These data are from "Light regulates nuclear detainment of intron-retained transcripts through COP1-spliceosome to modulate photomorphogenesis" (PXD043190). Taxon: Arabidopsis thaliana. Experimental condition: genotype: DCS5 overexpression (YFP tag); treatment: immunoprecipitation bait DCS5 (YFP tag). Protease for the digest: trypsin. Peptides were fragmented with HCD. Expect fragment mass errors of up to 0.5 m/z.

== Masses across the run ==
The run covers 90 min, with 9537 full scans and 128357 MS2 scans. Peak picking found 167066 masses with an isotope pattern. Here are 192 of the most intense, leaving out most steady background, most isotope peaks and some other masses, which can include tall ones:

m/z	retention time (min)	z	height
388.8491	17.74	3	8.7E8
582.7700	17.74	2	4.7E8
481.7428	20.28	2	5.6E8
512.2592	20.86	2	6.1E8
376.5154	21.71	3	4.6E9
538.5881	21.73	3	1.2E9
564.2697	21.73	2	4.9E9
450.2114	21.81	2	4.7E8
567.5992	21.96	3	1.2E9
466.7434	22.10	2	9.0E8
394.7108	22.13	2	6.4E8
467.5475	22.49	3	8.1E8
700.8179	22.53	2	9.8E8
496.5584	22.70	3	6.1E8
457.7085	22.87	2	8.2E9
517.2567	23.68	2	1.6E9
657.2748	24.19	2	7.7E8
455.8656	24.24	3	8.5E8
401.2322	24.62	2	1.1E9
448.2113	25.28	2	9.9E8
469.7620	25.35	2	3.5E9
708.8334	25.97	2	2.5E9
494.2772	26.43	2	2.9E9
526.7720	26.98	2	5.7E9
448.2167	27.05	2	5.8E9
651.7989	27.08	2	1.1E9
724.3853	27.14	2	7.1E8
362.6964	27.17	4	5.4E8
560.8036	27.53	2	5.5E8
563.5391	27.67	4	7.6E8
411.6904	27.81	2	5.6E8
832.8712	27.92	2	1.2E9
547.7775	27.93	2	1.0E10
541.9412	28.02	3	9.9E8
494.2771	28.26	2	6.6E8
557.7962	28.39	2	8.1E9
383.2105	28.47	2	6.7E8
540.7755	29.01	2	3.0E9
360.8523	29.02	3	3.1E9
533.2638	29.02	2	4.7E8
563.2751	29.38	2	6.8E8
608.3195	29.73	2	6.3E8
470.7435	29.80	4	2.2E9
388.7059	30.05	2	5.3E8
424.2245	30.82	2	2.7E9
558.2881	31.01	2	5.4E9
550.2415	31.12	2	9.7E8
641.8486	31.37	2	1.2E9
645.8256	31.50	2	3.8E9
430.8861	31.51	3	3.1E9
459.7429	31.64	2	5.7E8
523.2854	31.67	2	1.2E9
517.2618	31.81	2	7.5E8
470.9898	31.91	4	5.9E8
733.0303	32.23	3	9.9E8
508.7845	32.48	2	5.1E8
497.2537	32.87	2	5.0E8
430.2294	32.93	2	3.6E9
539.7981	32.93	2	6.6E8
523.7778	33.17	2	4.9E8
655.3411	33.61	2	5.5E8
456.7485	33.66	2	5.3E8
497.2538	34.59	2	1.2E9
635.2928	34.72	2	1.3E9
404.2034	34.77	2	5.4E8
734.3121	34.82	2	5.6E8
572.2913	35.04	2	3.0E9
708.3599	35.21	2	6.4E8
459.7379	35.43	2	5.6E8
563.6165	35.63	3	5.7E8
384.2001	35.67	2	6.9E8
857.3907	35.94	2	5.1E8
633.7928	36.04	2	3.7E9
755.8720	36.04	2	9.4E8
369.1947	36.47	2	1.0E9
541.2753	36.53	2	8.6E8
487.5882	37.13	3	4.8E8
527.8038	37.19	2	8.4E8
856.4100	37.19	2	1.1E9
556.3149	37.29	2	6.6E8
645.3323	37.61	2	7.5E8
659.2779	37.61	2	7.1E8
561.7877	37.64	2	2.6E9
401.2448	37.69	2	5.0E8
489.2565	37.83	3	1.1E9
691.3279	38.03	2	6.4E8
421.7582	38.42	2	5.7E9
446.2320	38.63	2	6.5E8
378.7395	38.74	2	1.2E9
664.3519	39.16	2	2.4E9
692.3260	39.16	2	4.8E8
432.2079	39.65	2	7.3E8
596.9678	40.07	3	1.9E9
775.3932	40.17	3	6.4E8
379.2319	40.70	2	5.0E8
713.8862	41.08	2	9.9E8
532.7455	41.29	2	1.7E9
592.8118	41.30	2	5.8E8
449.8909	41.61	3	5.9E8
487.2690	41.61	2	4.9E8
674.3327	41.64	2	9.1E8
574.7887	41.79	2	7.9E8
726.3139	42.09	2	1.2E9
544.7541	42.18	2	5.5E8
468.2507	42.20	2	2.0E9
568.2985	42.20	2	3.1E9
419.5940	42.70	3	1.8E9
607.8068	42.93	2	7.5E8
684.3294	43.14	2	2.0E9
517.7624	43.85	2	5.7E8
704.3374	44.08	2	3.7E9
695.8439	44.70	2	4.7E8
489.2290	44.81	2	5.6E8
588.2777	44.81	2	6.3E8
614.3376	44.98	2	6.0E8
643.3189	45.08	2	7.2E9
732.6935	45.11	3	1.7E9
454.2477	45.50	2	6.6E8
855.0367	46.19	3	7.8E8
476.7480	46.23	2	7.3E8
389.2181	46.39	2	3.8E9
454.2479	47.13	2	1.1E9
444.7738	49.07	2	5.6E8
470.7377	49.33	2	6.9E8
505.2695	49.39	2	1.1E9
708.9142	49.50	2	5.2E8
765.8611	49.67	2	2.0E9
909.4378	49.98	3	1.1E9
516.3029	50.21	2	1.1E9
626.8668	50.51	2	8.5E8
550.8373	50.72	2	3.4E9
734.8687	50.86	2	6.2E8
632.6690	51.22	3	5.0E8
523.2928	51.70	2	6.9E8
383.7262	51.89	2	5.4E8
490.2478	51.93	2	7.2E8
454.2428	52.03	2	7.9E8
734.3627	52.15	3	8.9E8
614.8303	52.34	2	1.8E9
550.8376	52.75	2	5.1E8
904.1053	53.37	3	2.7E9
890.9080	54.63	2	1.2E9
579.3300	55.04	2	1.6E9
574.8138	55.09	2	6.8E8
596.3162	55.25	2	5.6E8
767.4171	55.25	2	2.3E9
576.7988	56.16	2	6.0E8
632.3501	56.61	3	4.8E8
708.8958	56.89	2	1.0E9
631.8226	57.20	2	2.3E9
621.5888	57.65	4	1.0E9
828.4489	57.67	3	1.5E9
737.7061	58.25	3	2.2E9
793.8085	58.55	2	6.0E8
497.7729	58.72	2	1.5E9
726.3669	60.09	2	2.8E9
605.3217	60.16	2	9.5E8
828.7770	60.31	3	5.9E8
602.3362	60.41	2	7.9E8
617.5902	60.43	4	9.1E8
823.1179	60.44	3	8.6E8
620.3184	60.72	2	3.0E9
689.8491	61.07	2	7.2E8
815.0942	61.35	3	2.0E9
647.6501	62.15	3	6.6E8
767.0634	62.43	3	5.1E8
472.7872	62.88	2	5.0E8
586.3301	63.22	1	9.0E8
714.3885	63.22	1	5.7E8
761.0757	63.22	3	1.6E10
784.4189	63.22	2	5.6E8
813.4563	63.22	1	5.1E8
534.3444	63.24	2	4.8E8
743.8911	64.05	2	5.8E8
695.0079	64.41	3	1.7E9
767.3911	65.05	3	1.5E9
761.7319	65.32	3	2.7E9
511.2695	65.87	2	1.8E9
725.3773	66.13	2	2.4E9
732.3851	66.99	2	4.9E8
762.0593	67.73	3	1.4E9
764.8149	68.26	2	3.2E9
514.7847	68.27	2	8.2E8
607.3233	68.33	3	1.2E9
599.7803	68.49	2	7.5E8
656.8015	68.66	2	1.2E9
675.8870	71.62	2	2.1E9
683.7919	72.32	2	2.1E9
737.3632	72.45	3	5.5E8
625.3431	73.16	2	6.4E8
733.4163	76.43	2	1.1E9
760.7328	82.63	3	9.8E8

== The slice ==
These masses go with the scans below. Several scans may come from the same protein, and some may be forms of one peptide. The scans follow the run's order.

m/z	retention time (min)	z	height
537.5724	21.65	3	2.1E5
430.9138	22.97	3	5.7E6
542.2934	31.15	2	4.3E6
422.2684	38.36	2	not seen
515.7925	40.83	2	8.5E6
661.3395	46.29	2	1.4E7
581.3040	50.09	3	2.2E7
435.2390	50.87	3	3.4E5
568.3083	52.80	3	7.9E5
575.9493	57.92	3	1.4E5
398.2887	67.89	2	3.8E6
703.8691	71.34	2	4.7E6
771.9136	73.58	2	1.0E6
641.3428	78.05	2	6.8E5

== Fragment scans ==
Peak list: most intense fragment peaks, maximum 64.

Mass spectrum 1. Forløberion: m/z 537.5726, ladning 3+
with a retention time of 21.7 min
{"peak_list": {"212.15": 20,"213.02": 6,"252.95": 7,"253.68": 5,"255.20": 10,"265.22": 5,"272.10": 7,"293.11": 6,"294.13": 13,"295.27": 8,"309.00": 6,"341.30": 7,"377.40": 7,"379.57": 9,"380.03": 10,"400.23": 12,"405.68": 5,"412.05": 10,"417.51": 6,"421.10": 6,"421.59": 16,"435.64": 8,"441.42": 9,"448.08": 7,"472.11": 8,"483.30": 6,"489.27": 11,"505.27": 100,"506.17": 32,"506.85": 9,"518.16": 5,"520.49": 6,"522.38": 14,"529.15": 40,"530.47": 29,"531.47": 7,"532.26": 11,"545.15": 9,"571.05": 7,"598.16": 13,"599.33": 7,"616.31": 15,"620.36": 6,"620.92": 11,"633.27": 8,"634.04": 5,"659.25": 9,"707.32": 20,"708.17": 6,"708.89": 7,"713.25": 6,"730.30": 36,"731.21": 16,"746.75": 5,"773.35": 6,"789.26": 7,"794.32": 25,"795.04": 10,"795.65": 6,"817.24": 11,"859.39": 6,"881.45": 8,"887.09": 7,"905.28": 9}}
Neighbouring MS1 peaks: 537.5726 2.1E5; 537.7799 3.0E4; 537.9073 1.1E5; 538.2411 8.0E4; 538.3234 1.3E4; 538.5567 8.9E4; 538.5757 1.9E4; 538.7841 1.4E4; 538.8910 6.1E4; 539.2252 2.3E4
Proposed peptide: DRQESNSSSDPNFK (confidence 99%)
Ions assigned: 265.22 is b4 2+, 272.10 is b2, 294.13 is y2, 400.23 is b3 or b7-H2O 2+, 441.42 is y8 2+, 489.27 is y9-H2O 2+, 505.27 is y4, 506.17 is y4 isotope, 529.15 is b4, 545.15 is b10-NH3 2+ or b10-H2O 2+, 616.31 is b5, 620.36 is y5, 659.25 is b12 2+, 707.32 is y6, 708.17 is y6 isotope, 713.25 is b6-NH3, 730.30 is b6, 731.21 is b6 isotope, 794.32 is y7, 817.24 is b7, 881.45 is y8

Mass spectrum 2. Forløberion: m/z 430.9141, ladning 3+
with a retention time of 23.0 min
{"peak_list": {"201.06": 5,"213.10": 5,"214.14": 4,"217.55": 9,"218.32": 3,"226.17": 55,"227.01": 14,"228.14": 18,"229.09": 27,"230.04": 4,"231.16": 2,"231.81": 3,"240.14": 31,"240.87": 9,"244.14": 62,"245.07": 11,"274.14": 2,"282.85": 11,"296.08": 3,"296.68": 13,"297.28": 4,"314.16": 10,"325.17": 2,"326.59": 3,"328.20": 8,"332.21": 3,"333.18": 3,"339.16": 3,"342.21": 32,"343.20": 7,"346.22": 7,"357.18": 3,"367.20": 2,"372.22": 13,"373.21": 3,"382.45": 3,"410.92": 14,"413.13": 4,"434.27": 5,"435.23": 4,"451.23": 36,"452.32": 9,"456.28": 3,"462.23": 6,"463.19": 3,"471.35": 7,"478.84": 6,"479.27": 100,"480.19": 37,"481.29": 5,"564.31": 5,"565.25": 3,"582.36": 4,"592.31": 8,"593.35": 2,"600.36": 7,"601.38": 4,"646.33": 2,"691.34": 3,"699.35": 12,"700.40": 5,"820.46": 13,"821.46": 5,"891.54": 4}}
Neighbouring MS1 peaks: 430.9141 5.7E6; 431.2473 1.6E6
Proposed peptide: RGQHIVEVKPQ (confidence 99%)
Ions assigned: 226.17 is y2-H2O, 240.14 is b4 2+, 244.14 is y2, 296.68 is b5 2+, 314.16 is a3, 325.17 is b3-NH3, 342.21 is b3, 346.22 is b6 2+, 372.22 is y3, 373.21 is y3 isotope, 410.92 is b7 2+, 451.23 is b8-H2O 2+ or a4, 462.23 is b4-NH3, 463.19 is b4-NH3 isotope, 471.35 is y4, 479.27 is b4, 480.19 is b4 isotope, 582.36 is y5-H2O, 592.31 is b5, 593.35 is b5 isotope, 600.36 is y5, 691.34 is b6, 699.35 is y6, 700.40 is y6 isotope, 820.46 is b7, 821.46 is b7 isotope

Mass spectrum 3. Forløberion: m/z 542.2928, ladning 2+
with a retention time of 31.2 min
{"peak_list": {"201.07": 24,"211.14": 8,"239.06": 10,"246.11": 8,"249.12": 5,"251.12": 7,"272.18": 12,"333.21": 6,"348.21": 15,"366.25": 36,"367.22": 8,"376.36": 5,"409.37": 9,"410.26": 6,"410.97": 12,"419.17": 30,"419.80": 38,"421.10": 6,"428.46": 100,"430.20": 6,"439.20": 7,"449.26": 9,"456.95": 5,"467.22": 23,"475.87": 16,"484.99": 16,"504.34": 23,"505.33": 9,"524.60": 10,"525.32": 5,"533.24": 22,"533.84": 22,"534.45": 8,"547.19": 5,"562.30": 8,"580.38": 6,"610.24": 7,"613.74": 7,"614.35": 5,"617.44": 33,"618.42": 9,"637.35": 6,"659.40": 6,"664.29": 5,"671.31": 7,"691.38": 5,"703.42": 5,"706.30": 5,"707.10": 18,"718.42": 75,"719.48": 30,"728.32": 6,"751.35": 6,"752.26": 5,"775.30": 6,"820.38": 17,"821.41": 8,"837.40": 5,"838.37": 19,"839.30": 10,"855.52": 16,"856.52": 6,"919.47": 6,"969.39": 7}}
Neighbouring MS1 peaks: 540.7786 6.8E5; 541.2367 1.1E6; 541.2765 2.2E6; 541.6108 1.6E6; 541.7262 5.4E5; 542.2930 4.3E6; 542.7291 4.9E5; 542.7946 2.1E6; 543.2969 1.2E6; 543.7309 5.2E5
Proposed peptide: DLHTIGNSVK (confidence 99%)
Ions assigned: 201.07 is a2, 211.14 is b2-H2O, 246.11 is y2, 333.21 is y3, 348.21 is b3-H2O, 366.25 is b3, 367.22 is b3 isotope, 419.80 is b8 2+, 428.46 is y8 2+, 430.20 is y4-NH3, 439.20 is a4, 449.26 is b4-H2O, 467.22 is b4, 475.87 is y9-H2O 2+, 484.99 is y9 2+, 504.34 is y5, 505.33 is y5 isotope, 533.24 is parent-H2O 2+, 562.30 is b5-H2O, 580.38 is b5, 617.44 is y6, 618.42 is y6 isotope, 637.35 is b6, 718.42 is y7, 719.48 is y7 isotope, 751.35 is b7, 820.38 is b8-H2O, 837.40 is y8-H2O, 838.37 is b8, 839.30 is b8 isotope, 855.52 is y8, 856.52 is y8 isotope, 919.47 is b9-H2O

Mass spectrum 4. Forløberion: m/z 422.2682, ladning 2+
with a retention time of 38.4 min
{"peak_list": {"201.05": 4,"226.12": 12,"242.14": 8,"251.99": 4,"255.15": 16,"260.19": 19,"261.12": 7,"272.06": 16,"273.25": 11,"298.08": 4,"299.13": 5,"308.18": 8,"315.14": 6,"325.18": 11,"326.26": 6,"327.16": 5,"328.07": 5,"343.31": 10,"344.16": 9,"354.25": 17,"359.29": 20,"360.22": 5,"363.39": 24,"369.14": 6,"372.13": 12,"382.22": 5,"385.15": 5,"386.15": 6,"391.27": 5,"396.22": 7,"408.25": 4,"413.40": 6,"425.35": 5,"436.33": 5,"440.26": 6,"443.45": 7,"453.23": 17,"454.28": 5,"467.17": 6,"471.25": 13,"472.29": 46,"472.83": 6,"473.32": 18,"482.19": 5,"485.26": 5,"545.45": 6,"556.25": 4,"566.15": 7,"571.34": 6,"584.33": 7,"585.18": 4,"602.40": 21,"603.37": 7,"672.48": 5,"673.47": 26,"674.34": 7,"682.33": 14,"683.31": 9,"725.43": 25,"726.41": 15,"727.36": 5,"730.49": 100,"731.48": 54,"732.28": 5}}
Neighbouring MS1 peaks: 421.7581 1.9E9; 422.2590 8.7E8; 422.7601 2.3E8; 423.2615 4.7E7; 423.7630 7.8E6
Proposed peptide: IGAGSVVLK (confidence 99%)
Ions assigned: 242.14 is b3, 260.19 is y2, 299.13 is b4, 359.29 is y3, 360.22 is y3 isotope, 386.15 is b5, 485.26 is b6, 545.45 is y5, 584.33 is b7, 602.40 is y6, 603.37 is y6 isotope, 673.47 is y7, 674.34 is y7 isotope, 730.49 is y8, 731.48 is y8 isotope

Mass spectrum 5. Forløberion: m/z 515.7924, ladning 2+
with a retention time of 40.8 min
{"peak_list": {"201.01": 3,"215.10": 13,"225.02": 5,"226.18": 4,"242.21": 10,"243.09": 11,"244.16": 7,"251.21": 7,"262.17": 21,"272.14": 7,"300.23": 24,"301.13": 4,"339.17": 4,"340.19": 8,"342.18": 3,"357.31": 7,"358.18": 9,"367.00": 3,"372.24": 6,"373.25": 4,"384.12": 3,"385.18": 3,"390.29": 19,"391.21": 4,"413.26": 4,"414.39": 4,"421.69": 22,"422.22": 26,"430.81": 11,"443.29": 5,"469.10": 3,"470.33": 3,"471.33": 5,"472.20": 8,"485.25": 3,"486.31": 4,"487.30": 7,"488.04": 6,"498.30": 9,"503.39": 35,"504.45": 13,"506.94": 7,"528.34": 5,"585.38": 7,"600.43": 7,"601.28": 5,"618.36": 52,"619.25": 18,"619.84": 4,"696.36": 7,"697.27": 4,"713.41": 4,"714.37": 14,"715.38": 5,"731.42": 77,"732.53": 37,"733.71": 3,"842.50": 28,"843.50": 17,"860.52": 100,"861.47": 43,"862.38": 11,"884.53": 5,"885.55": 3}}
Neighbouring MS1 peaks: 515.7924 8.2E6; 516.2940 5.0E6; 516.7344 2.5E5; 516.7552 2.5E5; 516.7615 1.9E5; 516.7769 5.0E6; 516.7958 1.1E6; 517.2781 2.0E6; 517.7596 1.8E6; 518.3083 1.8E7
Proposed peptide: GLELDLKDK (confidence 99%)
Ions assigned: 262.17 is y2, 272.14 is a3, 300.23 is b3, 372.24 is y3-H2O, 390.29 is y3, 391.21 is y3 isotope, 413.26 is b4, 430.81 is y7 2+, 485.25 is y4-H2O, 486.31 is y4-NH3, 487.30 is y8 2+, 503.39 is y4, 504.45 is y4 isotope, 528.34 is b5, 600.43 is y5-H2O, 618.36 is y5, 619.25 is y5 isotope, 713.41 is y6-H2O, 714.37 is y6-NH3, 715.38 is y6-NH3 isotope, 731.42 is y6, 732.53 is y6 isotope, 842.50 is y7-H2O, 860.52 is y7, 861.47 is y7 isotope, 884.53 is b8, 885.55 is b8 isotope

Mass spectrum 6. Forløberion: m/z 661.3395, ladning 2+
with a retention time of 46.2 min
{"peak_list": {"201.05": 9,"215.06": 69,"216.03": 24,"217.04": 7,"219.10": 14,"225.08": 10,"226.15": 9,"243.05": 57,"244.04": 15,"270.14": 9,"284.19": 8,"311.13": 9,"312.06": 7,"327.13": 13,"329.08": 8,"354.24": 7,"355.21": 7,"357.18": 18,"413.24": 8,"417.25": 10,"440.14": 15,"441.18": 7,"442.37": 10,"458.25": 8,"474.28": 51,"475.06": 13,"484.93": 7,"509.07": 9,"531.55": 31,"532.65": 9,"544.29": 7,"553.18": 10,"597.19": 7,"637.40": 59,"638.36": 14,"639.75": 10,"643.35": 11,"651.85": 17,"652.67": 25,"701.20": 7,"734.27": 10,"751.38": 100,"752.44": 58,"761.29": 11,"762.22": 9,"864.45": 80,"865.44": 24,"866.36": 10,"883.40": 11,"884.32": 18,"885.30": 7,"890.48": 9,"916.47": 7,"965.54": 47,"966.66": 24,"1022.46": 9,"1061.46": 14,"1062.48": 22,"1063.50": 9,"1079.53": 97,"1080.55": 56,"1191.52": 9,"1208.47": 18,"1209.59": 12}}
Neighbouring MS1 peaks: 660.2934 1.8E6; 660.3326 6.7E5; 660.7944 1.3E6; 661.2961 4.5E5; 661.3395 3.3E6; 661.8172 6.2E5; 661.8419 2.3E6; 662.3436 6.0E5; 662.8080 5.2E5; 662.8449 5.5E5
Proposed peptide: LENTLNYGLER (confidence 99%)
Ions assigned: 215.06 is a2, 225.08 is b2-H2O, 243.05 is b2, 329.08 is a3, 357.18 is b3, 417.25 is y3, 440.14 is b4-H2O, 458.25 is b4, 474.28 is y4, 637.40 is y5, 638.36 is y5 isotope, 751.38 is y6, 752.44 is y6 isotope, 864.45 is y7, 865.44 is y7 isotope, 965.54 is y8, 966.66 is y8 isotope, 1062.48 is y9-NH3, 1063.50 is y9-NH3 isotope, 1079.53 is y9, 1080.55 is y9 isotope, 1191.52 is y10-NH3, 1208.47 is y10, 1209.59 is y10 isotope

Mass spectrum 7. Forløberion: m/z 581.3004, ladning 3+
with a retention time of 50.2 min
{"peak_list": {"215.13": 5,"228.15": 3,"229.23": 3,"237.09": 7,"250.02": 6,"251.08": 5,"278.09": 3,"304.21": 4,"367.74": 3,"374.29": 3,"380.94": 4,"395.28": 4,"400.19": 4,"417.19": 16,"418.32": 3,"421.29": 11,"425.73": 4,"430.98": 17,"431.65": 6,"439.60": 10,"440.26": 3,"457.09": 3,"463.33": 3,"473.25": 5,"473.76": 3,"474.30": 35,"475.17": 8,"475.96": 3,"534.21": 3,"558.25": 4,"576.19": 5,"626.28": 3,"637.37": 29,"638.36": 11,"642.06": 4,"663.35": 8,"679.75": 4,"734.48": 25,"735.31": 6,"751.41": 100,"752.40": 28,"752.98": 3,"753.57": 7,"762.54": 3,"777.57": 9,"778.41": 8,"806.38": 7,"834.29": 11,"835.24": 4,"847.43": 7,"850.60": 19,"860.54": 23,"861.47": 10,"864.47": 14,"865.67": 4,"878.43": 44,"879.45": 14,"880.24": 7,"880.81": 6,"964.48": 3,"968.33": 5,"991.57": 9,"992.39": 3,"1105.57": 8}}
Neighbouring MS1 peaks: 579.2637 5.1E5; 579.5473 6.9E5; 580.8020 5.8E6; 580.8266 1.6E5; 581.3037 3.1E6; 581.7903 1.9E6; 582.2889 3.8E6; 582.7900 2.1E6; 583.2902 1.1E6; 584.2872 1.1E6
Against scan 6, the neutral mass is about 420.21 Da heavier. Shared peaks include scan 6's y3, y4, y5, y6 and y7. Shifted by that mass: that scan's b3 to 777.57 (b6 here), b4 to 878.43 (b7 here).
Proposed peptide: TYRLENTLNYGLER (confidence 99%)
Ions assigned: 304.21 is y2, 417.19 is y3, 418.32 is y3 isotope, 421.29 is b3, 430.98 is b7-H2O 2+, 439.60 is b7 2+, 474.30 is y4, 475.17 is y4 isotope, 637.37 is y5, 638.36 is y5 isotope, 751.41 is y6, 752.40 is y6 isotope, 777.57 is b6, 847.43 is y7-NH3, 860.54 is b7-H2O, 861.47 is b7-H2O isotope, 864.47 is y7, 878.43 is b7, 879.45 is b7 isotope, 991.57 is b8, 992.39 is b8 isotope, 1105.57 is b9

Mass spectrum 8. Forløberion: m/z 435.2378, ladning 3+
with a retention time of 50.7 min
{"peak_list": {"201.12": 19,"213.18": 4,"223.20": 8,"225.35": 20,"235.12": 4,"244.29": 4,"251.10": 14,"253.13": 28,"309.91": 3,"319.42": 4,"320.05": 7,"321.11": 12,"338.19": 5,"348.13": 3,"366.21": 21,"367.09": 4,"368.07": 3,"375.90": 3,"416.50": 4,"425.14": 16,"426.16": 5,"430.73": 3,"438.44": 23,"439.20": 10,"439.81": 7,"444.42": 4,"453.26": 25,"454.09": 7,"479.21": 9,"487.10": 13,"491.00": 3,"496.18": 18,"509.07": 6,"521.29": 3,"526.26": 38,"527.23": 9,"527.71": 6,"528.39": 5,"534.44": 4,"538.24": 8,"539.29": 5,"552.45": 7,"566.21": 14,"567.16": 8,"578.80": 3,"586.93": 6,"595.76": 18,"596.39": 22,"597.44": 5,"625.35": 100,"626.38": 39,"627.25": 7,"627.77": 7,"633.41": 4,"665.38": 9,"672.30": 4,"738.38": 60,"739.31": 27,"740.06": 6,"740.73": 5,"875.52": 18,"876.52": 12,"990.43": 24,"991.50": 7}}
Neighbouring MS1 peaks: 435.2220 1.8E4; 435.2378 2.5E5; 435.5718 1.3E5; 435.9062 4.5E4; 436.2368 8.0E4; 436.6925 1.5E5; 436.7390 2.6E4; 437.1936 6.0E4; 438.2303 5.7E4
Proposed peptide: LSIDHIVSTYR (confidence 99%)
Ions assigned: 201.12 is b2, 321.11 is y2-NH3, 338.19 is y2, 438.44 is y7 2+, 439.20 is y3, 496.18 is y8 2+, 526.26 is y4, 527.23 is y4 isotope, 552.45 is y9 2+, 566.21 is b5, 595.76 is y10 2+, 625.35 is y5, 626.38 is y5 isotope, 738.38 is y6, 739.31 is y6 isotope, 875.52 is y7, 876.52 is y7 isotope, 990.43 is y8, 991.50 is y8 isotope

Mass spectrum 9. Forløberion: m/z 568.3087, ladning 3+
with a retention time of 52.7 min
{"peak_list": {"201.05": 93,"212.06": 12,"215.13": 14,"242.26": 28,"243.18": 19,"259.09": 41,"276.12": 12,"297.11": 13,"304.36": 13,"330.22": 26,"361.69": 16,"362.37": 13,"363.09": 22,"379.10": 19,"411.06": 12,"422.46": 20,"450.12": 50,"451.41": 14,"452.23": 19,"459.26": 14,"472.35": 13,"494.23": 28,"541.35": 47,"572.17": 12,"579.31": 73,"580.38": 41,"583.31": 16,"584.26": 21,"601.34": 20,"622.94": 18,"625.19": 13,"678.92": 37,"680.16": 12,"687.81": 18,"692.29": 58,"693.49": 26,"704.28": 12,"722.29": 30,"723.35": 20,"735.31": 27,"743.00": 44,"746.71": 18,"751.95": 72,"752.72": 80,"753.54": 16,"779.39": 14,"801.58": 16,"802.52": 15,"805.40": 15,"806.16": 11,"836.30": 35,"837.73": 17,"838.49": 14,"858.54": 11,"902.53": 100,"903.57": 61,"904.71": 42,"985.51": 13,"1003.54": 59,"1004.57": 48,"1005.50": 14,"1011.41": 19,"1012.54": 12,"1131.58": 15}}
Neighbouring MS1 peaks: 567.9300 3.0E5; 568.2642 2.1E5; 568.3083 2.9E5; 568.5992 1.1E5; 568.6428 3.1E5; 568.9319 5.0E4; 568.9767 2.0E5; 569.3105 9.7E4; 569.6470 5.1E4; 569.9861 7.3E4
Proposed peptide: SLEELKTPLLESSEK (confidence 99%)
Ions assigned: 201.05 is b2, 276.12 is y2, 330.22 is b3, 363.09 is y3, 450.12 is y4, 452.23 is y8 2+, 459.26 is b4, 572.17 is b5, 579.31 is y5, 622.94 is y11 2+, 687.81 is y12 2+, 692.29 is y6, 751.95 is y13 2+, 779.39 is b14 2+, 801.58 is b7, 805.40 is y7, 902.53 is y8, 903.57 is y8 isotope, 1003.54 is y9, 1004.57 is y9 isotope, 1011.41 is b9, 1012.54 is b9 isotope, 1131.58 is y10

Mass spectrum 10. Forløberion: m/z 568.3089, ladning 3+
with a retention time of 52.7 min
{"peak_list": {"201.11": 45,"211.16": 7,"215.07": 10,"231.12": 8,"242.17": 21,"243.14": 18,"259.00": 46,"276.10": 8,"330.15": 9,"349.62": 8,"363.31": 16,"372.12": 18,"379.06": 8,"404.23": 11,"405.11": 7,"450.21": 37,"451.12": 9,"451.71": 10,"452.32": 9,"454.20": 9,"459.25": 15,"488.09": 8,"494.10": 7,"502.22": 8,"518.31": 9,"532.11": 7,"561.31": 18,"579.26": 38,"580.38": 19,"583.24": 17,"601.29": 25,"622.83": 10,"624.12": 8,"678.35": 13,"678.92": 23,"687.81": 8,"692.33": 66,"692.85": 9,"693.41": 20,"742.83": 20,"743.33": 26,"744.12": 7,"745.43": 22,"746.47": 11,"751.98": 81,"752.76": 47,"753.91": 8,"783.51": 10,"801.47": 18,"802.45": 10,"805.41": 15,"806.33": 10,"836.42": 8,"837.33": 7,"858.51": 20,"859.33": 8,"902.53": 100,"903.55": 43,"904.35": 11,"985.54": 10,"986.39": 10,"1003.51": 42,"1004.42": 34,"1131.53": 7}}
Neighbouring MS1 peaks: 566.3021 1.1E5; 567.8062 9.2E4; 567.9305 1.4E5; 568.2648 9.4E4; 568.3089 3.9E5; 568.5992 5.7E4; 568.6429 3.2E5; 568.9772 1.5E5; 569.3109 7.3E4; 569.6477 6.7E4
Same precursor as scan 9 and at about the same time. Recurring here: that scan's y6, y7, y8, y9, y10, y11 2+, y12 2+ and y13 2+.
Proposed peptide: SLEELKTPLLESSEK (confidence 99%)
Ions assigned: 201.11 is b2, 276.10 is y2, 330.15 is b3, 363.31 is y3, 450.21 is y4, 451.12 is y4 isotope, 451.71 is y8 2+, 459.25 is b4, 502.22 is y9 2+, 579.26 is y5, 622.83 is y11 2+, 678.35 is y12-H2O 2+, 687.81 is y12 2+, 692.33 is y6, 751.98 is y13 2+, 801.47 is b7, 802.45 is b7 isotope, 805.41 is y7, 806.33 is y7 isotope, 902.53 is y8, 903.55 is y8 isotope, 985.54 is y9-H2O, 1003.51 is y9, 1004.42 is y9 isotope, 1131.53 is y10

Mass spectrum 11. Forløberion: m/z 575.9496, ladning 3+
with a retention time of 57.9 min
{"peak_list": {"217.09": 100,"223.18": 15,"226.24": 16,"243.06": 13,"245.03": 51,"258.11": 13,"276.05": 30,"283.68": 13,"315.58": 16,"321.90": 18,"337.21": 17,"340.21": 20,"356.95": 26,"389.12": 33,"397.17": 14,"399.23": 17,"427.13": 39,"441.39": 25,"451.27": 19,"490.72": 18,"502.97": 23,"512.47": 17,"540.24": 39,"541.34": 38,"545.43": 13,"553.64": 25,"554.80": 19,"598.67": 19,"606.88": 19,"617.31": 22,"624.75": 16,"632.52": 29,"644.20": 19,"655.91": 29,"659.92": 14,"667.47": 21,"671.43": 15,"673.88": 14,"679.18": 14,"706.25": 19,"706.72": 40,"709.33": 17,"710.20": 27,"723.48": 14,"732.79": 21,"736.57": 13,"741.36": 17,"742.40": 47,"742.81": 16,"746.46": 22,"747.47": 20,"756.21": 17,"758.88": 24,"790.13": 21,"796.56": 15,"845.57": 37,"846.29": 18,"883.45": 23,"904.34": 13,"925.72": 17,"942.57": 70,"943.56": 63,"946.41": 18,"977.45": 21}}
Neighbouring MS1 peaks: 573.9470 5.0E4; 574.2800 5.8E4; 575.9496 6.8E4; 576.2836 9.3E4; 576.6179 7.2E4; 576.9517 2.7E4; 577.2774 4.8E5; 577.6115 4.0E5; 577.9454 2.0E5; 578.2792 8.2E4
Proposed peptide: DEAM(ox)AHIPVEDLIEK (confidence 99%)
Ions assigned: 217.09 is a2, 245.03 is b2, 258.11 is y2-H2O, 276.05 is y2, 389.12 is y3, 441.39 is b8 2+, 490.72 is b9 2+, 617.31 is y5, 632.52 is y11 2+, 741.36 is y13 2+, 746.46 is y6, 845.57 is y7, 942.57 is y8

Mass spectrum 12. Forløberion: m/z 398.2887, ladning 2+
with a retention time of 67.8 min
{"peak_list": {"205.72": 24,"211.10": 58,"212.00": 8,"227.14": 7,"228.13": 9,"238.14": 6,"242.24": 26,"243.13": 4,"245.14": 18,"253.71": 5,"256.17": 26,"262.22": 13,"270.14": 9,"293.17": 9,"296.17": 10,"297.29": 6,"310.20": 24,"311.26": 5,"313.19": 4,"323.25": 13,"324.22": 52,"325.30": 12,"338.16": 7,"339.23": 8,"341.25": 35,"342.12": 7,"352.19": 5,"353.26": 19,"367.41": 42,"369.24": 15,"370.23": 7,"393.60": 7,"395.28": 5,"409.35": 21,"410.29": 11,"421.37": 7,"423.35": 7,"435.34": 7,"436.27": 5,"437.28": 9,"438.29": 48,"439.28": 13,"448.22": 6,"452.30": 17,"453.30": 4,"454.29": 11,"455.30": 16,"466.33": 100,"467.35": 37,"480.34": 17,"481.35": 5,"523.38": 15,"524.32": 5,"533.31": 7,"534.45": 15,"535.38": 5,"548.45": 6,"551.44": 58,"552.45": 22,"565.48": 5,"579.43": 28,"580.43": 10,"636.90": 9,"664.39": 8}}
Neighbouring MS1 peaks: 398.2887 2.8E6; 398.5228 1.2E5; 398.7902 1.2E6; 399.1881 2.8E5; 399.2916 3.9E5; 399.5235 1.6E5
Proposed peptide: KVILPII (confidence 85%); or KVLIPIL (confidence 5%); or KVLLPLL (confidence 5%)
Leucine and isoleucine cannot be told apart here.
Ions assigned (best match): 211.10 is b2-NH3, 227.14 is y2-H2O, 228.13 is b2, 245.14 is y2, 313.19 is a3, 323.25 is b3-H2O, 324.22 is y3-H2O or b3-NH3, 341.25 is b3, 437.28 is b4-NH3 or y4-H2O, 454.29 is b4, 455.30 is y4, 533.31 is b5-H2O, 534.45 is b5-NH3, 535.38 is b5-NH3 isotope, 551.44 is b5, 552.45 is b5 isotope, 664.39 is b6

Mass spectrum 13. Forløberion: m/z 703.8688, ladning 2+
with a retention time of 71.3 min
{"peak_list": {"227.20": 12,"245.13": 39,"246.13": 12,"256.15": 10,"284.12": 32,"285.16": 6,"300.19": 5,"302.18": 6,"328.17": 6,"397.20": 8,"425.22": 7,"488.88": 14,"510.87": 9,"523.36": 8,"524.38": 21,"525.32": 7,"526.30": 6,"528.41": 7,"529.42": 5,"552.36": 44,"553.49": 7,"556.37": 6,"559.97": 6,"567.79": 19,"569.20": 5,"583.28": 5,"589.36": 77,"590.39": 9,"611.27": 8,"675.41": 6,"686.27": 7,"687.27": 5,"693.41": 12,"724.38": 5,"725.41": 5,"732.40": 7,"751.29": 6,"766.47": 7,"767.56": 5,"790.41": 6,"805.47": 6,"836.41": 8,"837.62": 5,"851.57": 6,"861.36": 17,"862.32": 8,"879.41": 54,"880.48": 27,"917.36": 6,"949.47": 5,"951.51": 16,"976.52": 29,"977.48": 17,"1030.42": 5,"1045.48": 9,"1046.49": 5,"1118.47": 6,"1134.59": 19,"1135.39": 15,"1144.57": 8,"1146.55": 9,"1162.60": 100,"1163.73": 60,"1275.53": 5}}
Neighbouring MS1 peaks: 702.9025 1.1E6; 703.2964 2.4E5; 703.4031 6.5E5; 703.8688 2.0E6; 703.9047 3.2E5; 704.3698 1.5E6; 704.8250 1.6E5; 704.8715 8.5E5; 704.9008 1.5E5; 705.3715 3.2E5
Proposed peptide: SVDLHPTEPWIL (confidence 99%)
Ions assigned: 227.20 is y2-H2O, 245.13 is y2, 284.12 is b3-H2O, 302.18 is b3, 397.20 is b4-H2O, 488.88 is b9 2+, 524.38 is a5, 528.41 is y4, 552.36 is b5, 732.40 is b7-H2O, 861.36 is b8-H2O, 862.32 is b8-H2O isotope, 879.41 is b8, 880.48 is b8 isotope, 976.52 is b9, 977.48 is b9 isotope, 1134.59 is a10, 1144.57 is b10-H2O, 1162.60 is b10, 1163.73 is b10 isotope, 1275.53 is b11

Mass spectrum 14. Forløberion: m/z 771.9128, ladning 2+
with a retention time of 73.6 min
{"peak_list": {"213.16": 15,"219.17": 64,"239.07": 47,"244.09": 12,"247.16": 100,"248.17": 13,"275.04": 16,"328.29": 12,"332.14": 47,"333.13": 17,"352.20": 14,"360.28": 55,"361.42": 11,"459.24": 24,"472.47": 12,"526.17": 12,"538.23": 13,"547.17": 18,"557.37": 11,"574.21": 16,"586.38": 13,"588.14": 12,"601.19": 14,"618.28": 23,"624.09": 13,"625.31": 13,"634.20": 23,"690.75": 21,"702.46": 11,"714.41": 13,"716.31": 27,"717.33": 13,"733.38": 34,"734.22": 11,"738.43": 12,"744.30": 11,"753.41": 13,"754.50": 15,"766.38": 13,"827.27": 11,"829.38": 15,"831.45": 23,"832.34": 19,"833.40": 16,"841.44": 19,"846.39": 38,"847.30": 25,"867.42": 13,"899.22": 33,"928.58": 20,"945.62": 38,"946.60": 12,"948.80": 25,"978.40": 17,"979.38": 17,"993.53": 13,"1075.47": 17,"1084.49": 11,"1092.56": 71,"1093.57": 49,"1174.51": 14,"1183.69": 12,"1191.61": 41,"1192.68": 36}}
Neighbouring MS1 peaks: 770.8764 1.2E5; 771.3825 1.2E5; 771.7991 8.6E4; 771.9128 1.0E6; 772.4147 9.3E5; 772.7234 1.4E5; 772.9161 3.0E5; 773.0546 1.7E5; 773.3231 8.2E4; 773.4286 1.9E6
Proposed peptide: VFLVDKEFNVIGY (confidence 99%)
Ions assigned: 219.17 is a2, 239.07 is y2, 247.16 is b2, 332.14 is a3, 352.20 is y3, 360.28 is b3, 361.42 is b3 isotope, 459.24 is b4, 574.21 is b5, 702.46 is b6, 831.45 is b7, 841.44 is y7, 978.40 is b8, 1075.47 is b9-NH3, 1084.49 is y9, 1092.56 is b9, 1093.57 is b9 isotope, 1174.51 is b10-NH3, 1183.69 is y10, 1191.61 is b10, 1192.68 is b10 isotope

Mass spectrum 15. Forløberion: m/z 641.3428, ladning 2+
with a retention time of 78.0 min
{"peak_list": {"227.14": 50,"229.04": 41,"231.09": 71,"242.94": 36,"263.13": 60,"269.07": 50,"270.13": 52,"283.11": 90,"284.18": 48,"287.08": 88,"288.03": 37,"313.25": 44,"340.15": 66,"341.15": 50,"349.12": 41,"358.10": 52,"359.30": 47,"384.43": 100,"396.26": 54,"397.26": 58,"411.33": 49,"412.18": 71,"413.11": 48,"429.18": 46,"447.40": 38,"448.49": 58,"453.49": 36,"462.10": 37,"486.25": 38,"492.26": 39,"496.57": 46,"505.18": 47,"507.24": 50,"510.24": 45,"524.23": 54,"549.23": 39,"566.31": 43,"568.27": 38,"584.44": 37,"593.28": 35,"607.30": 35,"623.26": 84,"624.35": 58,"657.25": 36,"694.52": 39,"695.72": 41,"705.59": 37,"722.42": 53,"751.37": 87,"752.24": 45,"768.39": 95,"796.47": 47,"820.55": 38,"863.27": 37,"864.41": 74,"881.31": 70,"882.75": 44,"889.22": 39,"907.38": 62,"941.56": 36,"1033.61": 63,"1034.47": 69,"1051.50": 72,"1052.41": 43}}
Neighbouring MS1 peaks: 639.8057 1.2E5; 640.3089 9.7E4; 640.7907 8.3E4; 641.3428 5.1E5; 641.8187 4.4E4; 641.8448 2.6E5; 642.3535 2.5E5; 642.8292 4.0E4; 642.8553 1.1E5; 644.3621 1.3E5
Proposed peptide: DGNAAGPGQILGVL (confidence 99%)
Ions assigned: 231.09 is y2, 269.07 is b3-H2O, 270.13 is y3-H2O or b3-NH3, 287.08 is b3, 340.15 is b4-H2O, 358.10 is b4, 429.18 is b5, 486.25 is b6, 768.39 is b9, 796.47 is y8, 881.31 is b10, 1051.50 is b12, 1052.41 is b12 isotope

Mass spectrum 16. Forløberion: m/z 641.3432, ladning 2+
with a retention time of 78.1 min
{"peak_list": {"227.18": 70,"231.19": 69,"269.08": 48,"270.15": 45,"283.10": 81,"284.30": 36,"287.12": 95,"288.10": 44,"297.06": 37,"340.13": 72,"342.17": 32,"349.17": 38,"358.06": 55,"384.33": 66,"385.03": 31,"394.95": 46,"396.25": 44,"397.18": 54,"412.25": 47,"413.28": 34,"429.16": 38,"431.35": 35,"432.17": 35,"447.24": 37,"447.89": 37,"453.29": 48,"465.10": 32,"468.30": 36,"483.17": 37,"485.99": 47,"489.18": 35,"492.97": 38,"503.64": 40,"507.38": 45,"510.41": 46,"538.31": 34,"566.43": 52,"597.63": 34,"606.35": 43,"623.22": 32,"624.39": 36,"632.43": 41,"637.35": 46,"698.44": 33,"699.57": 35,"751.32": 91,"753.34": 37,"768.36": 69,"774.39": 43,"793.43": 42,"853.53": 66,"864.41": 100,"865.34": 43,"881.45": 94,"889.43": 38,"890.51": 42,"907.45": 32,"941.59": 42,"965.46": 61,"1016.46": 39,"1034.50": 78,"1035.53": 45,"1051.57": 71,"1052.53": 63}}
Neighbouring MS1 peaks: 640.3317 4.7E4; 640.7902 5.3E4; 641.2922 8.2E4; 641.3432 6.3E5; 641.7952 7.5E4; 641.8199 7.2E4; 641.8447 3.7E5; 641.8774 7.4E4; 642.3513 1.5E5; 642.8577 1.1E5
Same precursor as scan 15 and at about the same time. Recurring here: scan 15's b3, b4, b5, b9, b10, b12 and y2.
Proposed peptide: DGNAAGPGQILGVL (confidence 99%)
Ions assigned: 231.19 is y2, 269.08 is b3-H2O, 287.12 is b3, 340.13 is b4-H2O, 358.06 is b4, 429.16 is b5, 624.39 is y6-H2O, 632.43 is parent-H2O 2+, 699.57 is y7, 768.36 is b9, 853.53 is y9, 881.45 is b10, 1051.57 is b12

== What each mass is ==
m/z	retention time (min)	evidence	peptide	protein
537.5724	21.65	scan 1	DRQESNSSSDPNFK	SMP-LTD domain-containing protein (A0A5S9WTY4)
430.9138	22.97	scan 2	RGQHIVEVKPQ	TPS9 (or a close relative)
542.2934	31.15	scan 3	DLHTIGNSVK	PDH-E1 BETA
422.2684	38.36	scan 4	IGAGSVVLK	SAT3
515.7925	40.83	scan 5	GLELDLKDK	PRXIIB (or a close relative)
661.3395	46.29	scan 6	LENTLNYGLER	At1g52360 (or a close relative)
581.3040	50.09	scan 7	TYRLENTLNYGLER	At1g52360 (or a close relative)
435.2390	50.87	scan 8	LSIDHIVSTYR	TPS9
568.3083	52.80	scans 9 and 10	SLEELKTPLLESSEK	SMP-LTD domain-containing protein (A0A5S9WTY4)
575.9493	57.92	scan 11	DEAM(ox)AHIPVEDLIEK	AHA3
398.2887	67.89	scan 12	KVILPII	B'ETA (or a close relative)
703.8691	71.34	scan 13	SVDLHPTEPWIL	At1g52360 (or a close relative)
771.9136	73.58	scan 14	VFLVDKEFNVIGY	At1g52360
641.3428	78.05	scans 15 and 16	DGNAAGPGQILGVL	NAA25

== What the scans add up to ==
- Scans 1, 9 and 10: 2 peptides of SMP-LTD domain-containing protein (At1g73200, A0A5S9WTY4). These scans cover residues 40-53 and 686-700 of its 779 residues.
- Scans 2 and 8: 2 peptides of Probable alpha,alpha-trehalose-phosphate synthase [UDP-forming] 9 (TPS9, Q9LRA7). These scans cover residues 577-587 and 744-754 of its 867 residues. 1 of the peptides could also come from a close relative.
- Scans 6, 7, 13 and 14: 4 peptides of Coatomer subunit beta'-2 (At1g52360, Q9C827). These scans cover residues 20-31, 260-273 and 574-586 of its 926 residues. 3 of the peptides could also come from a close relative.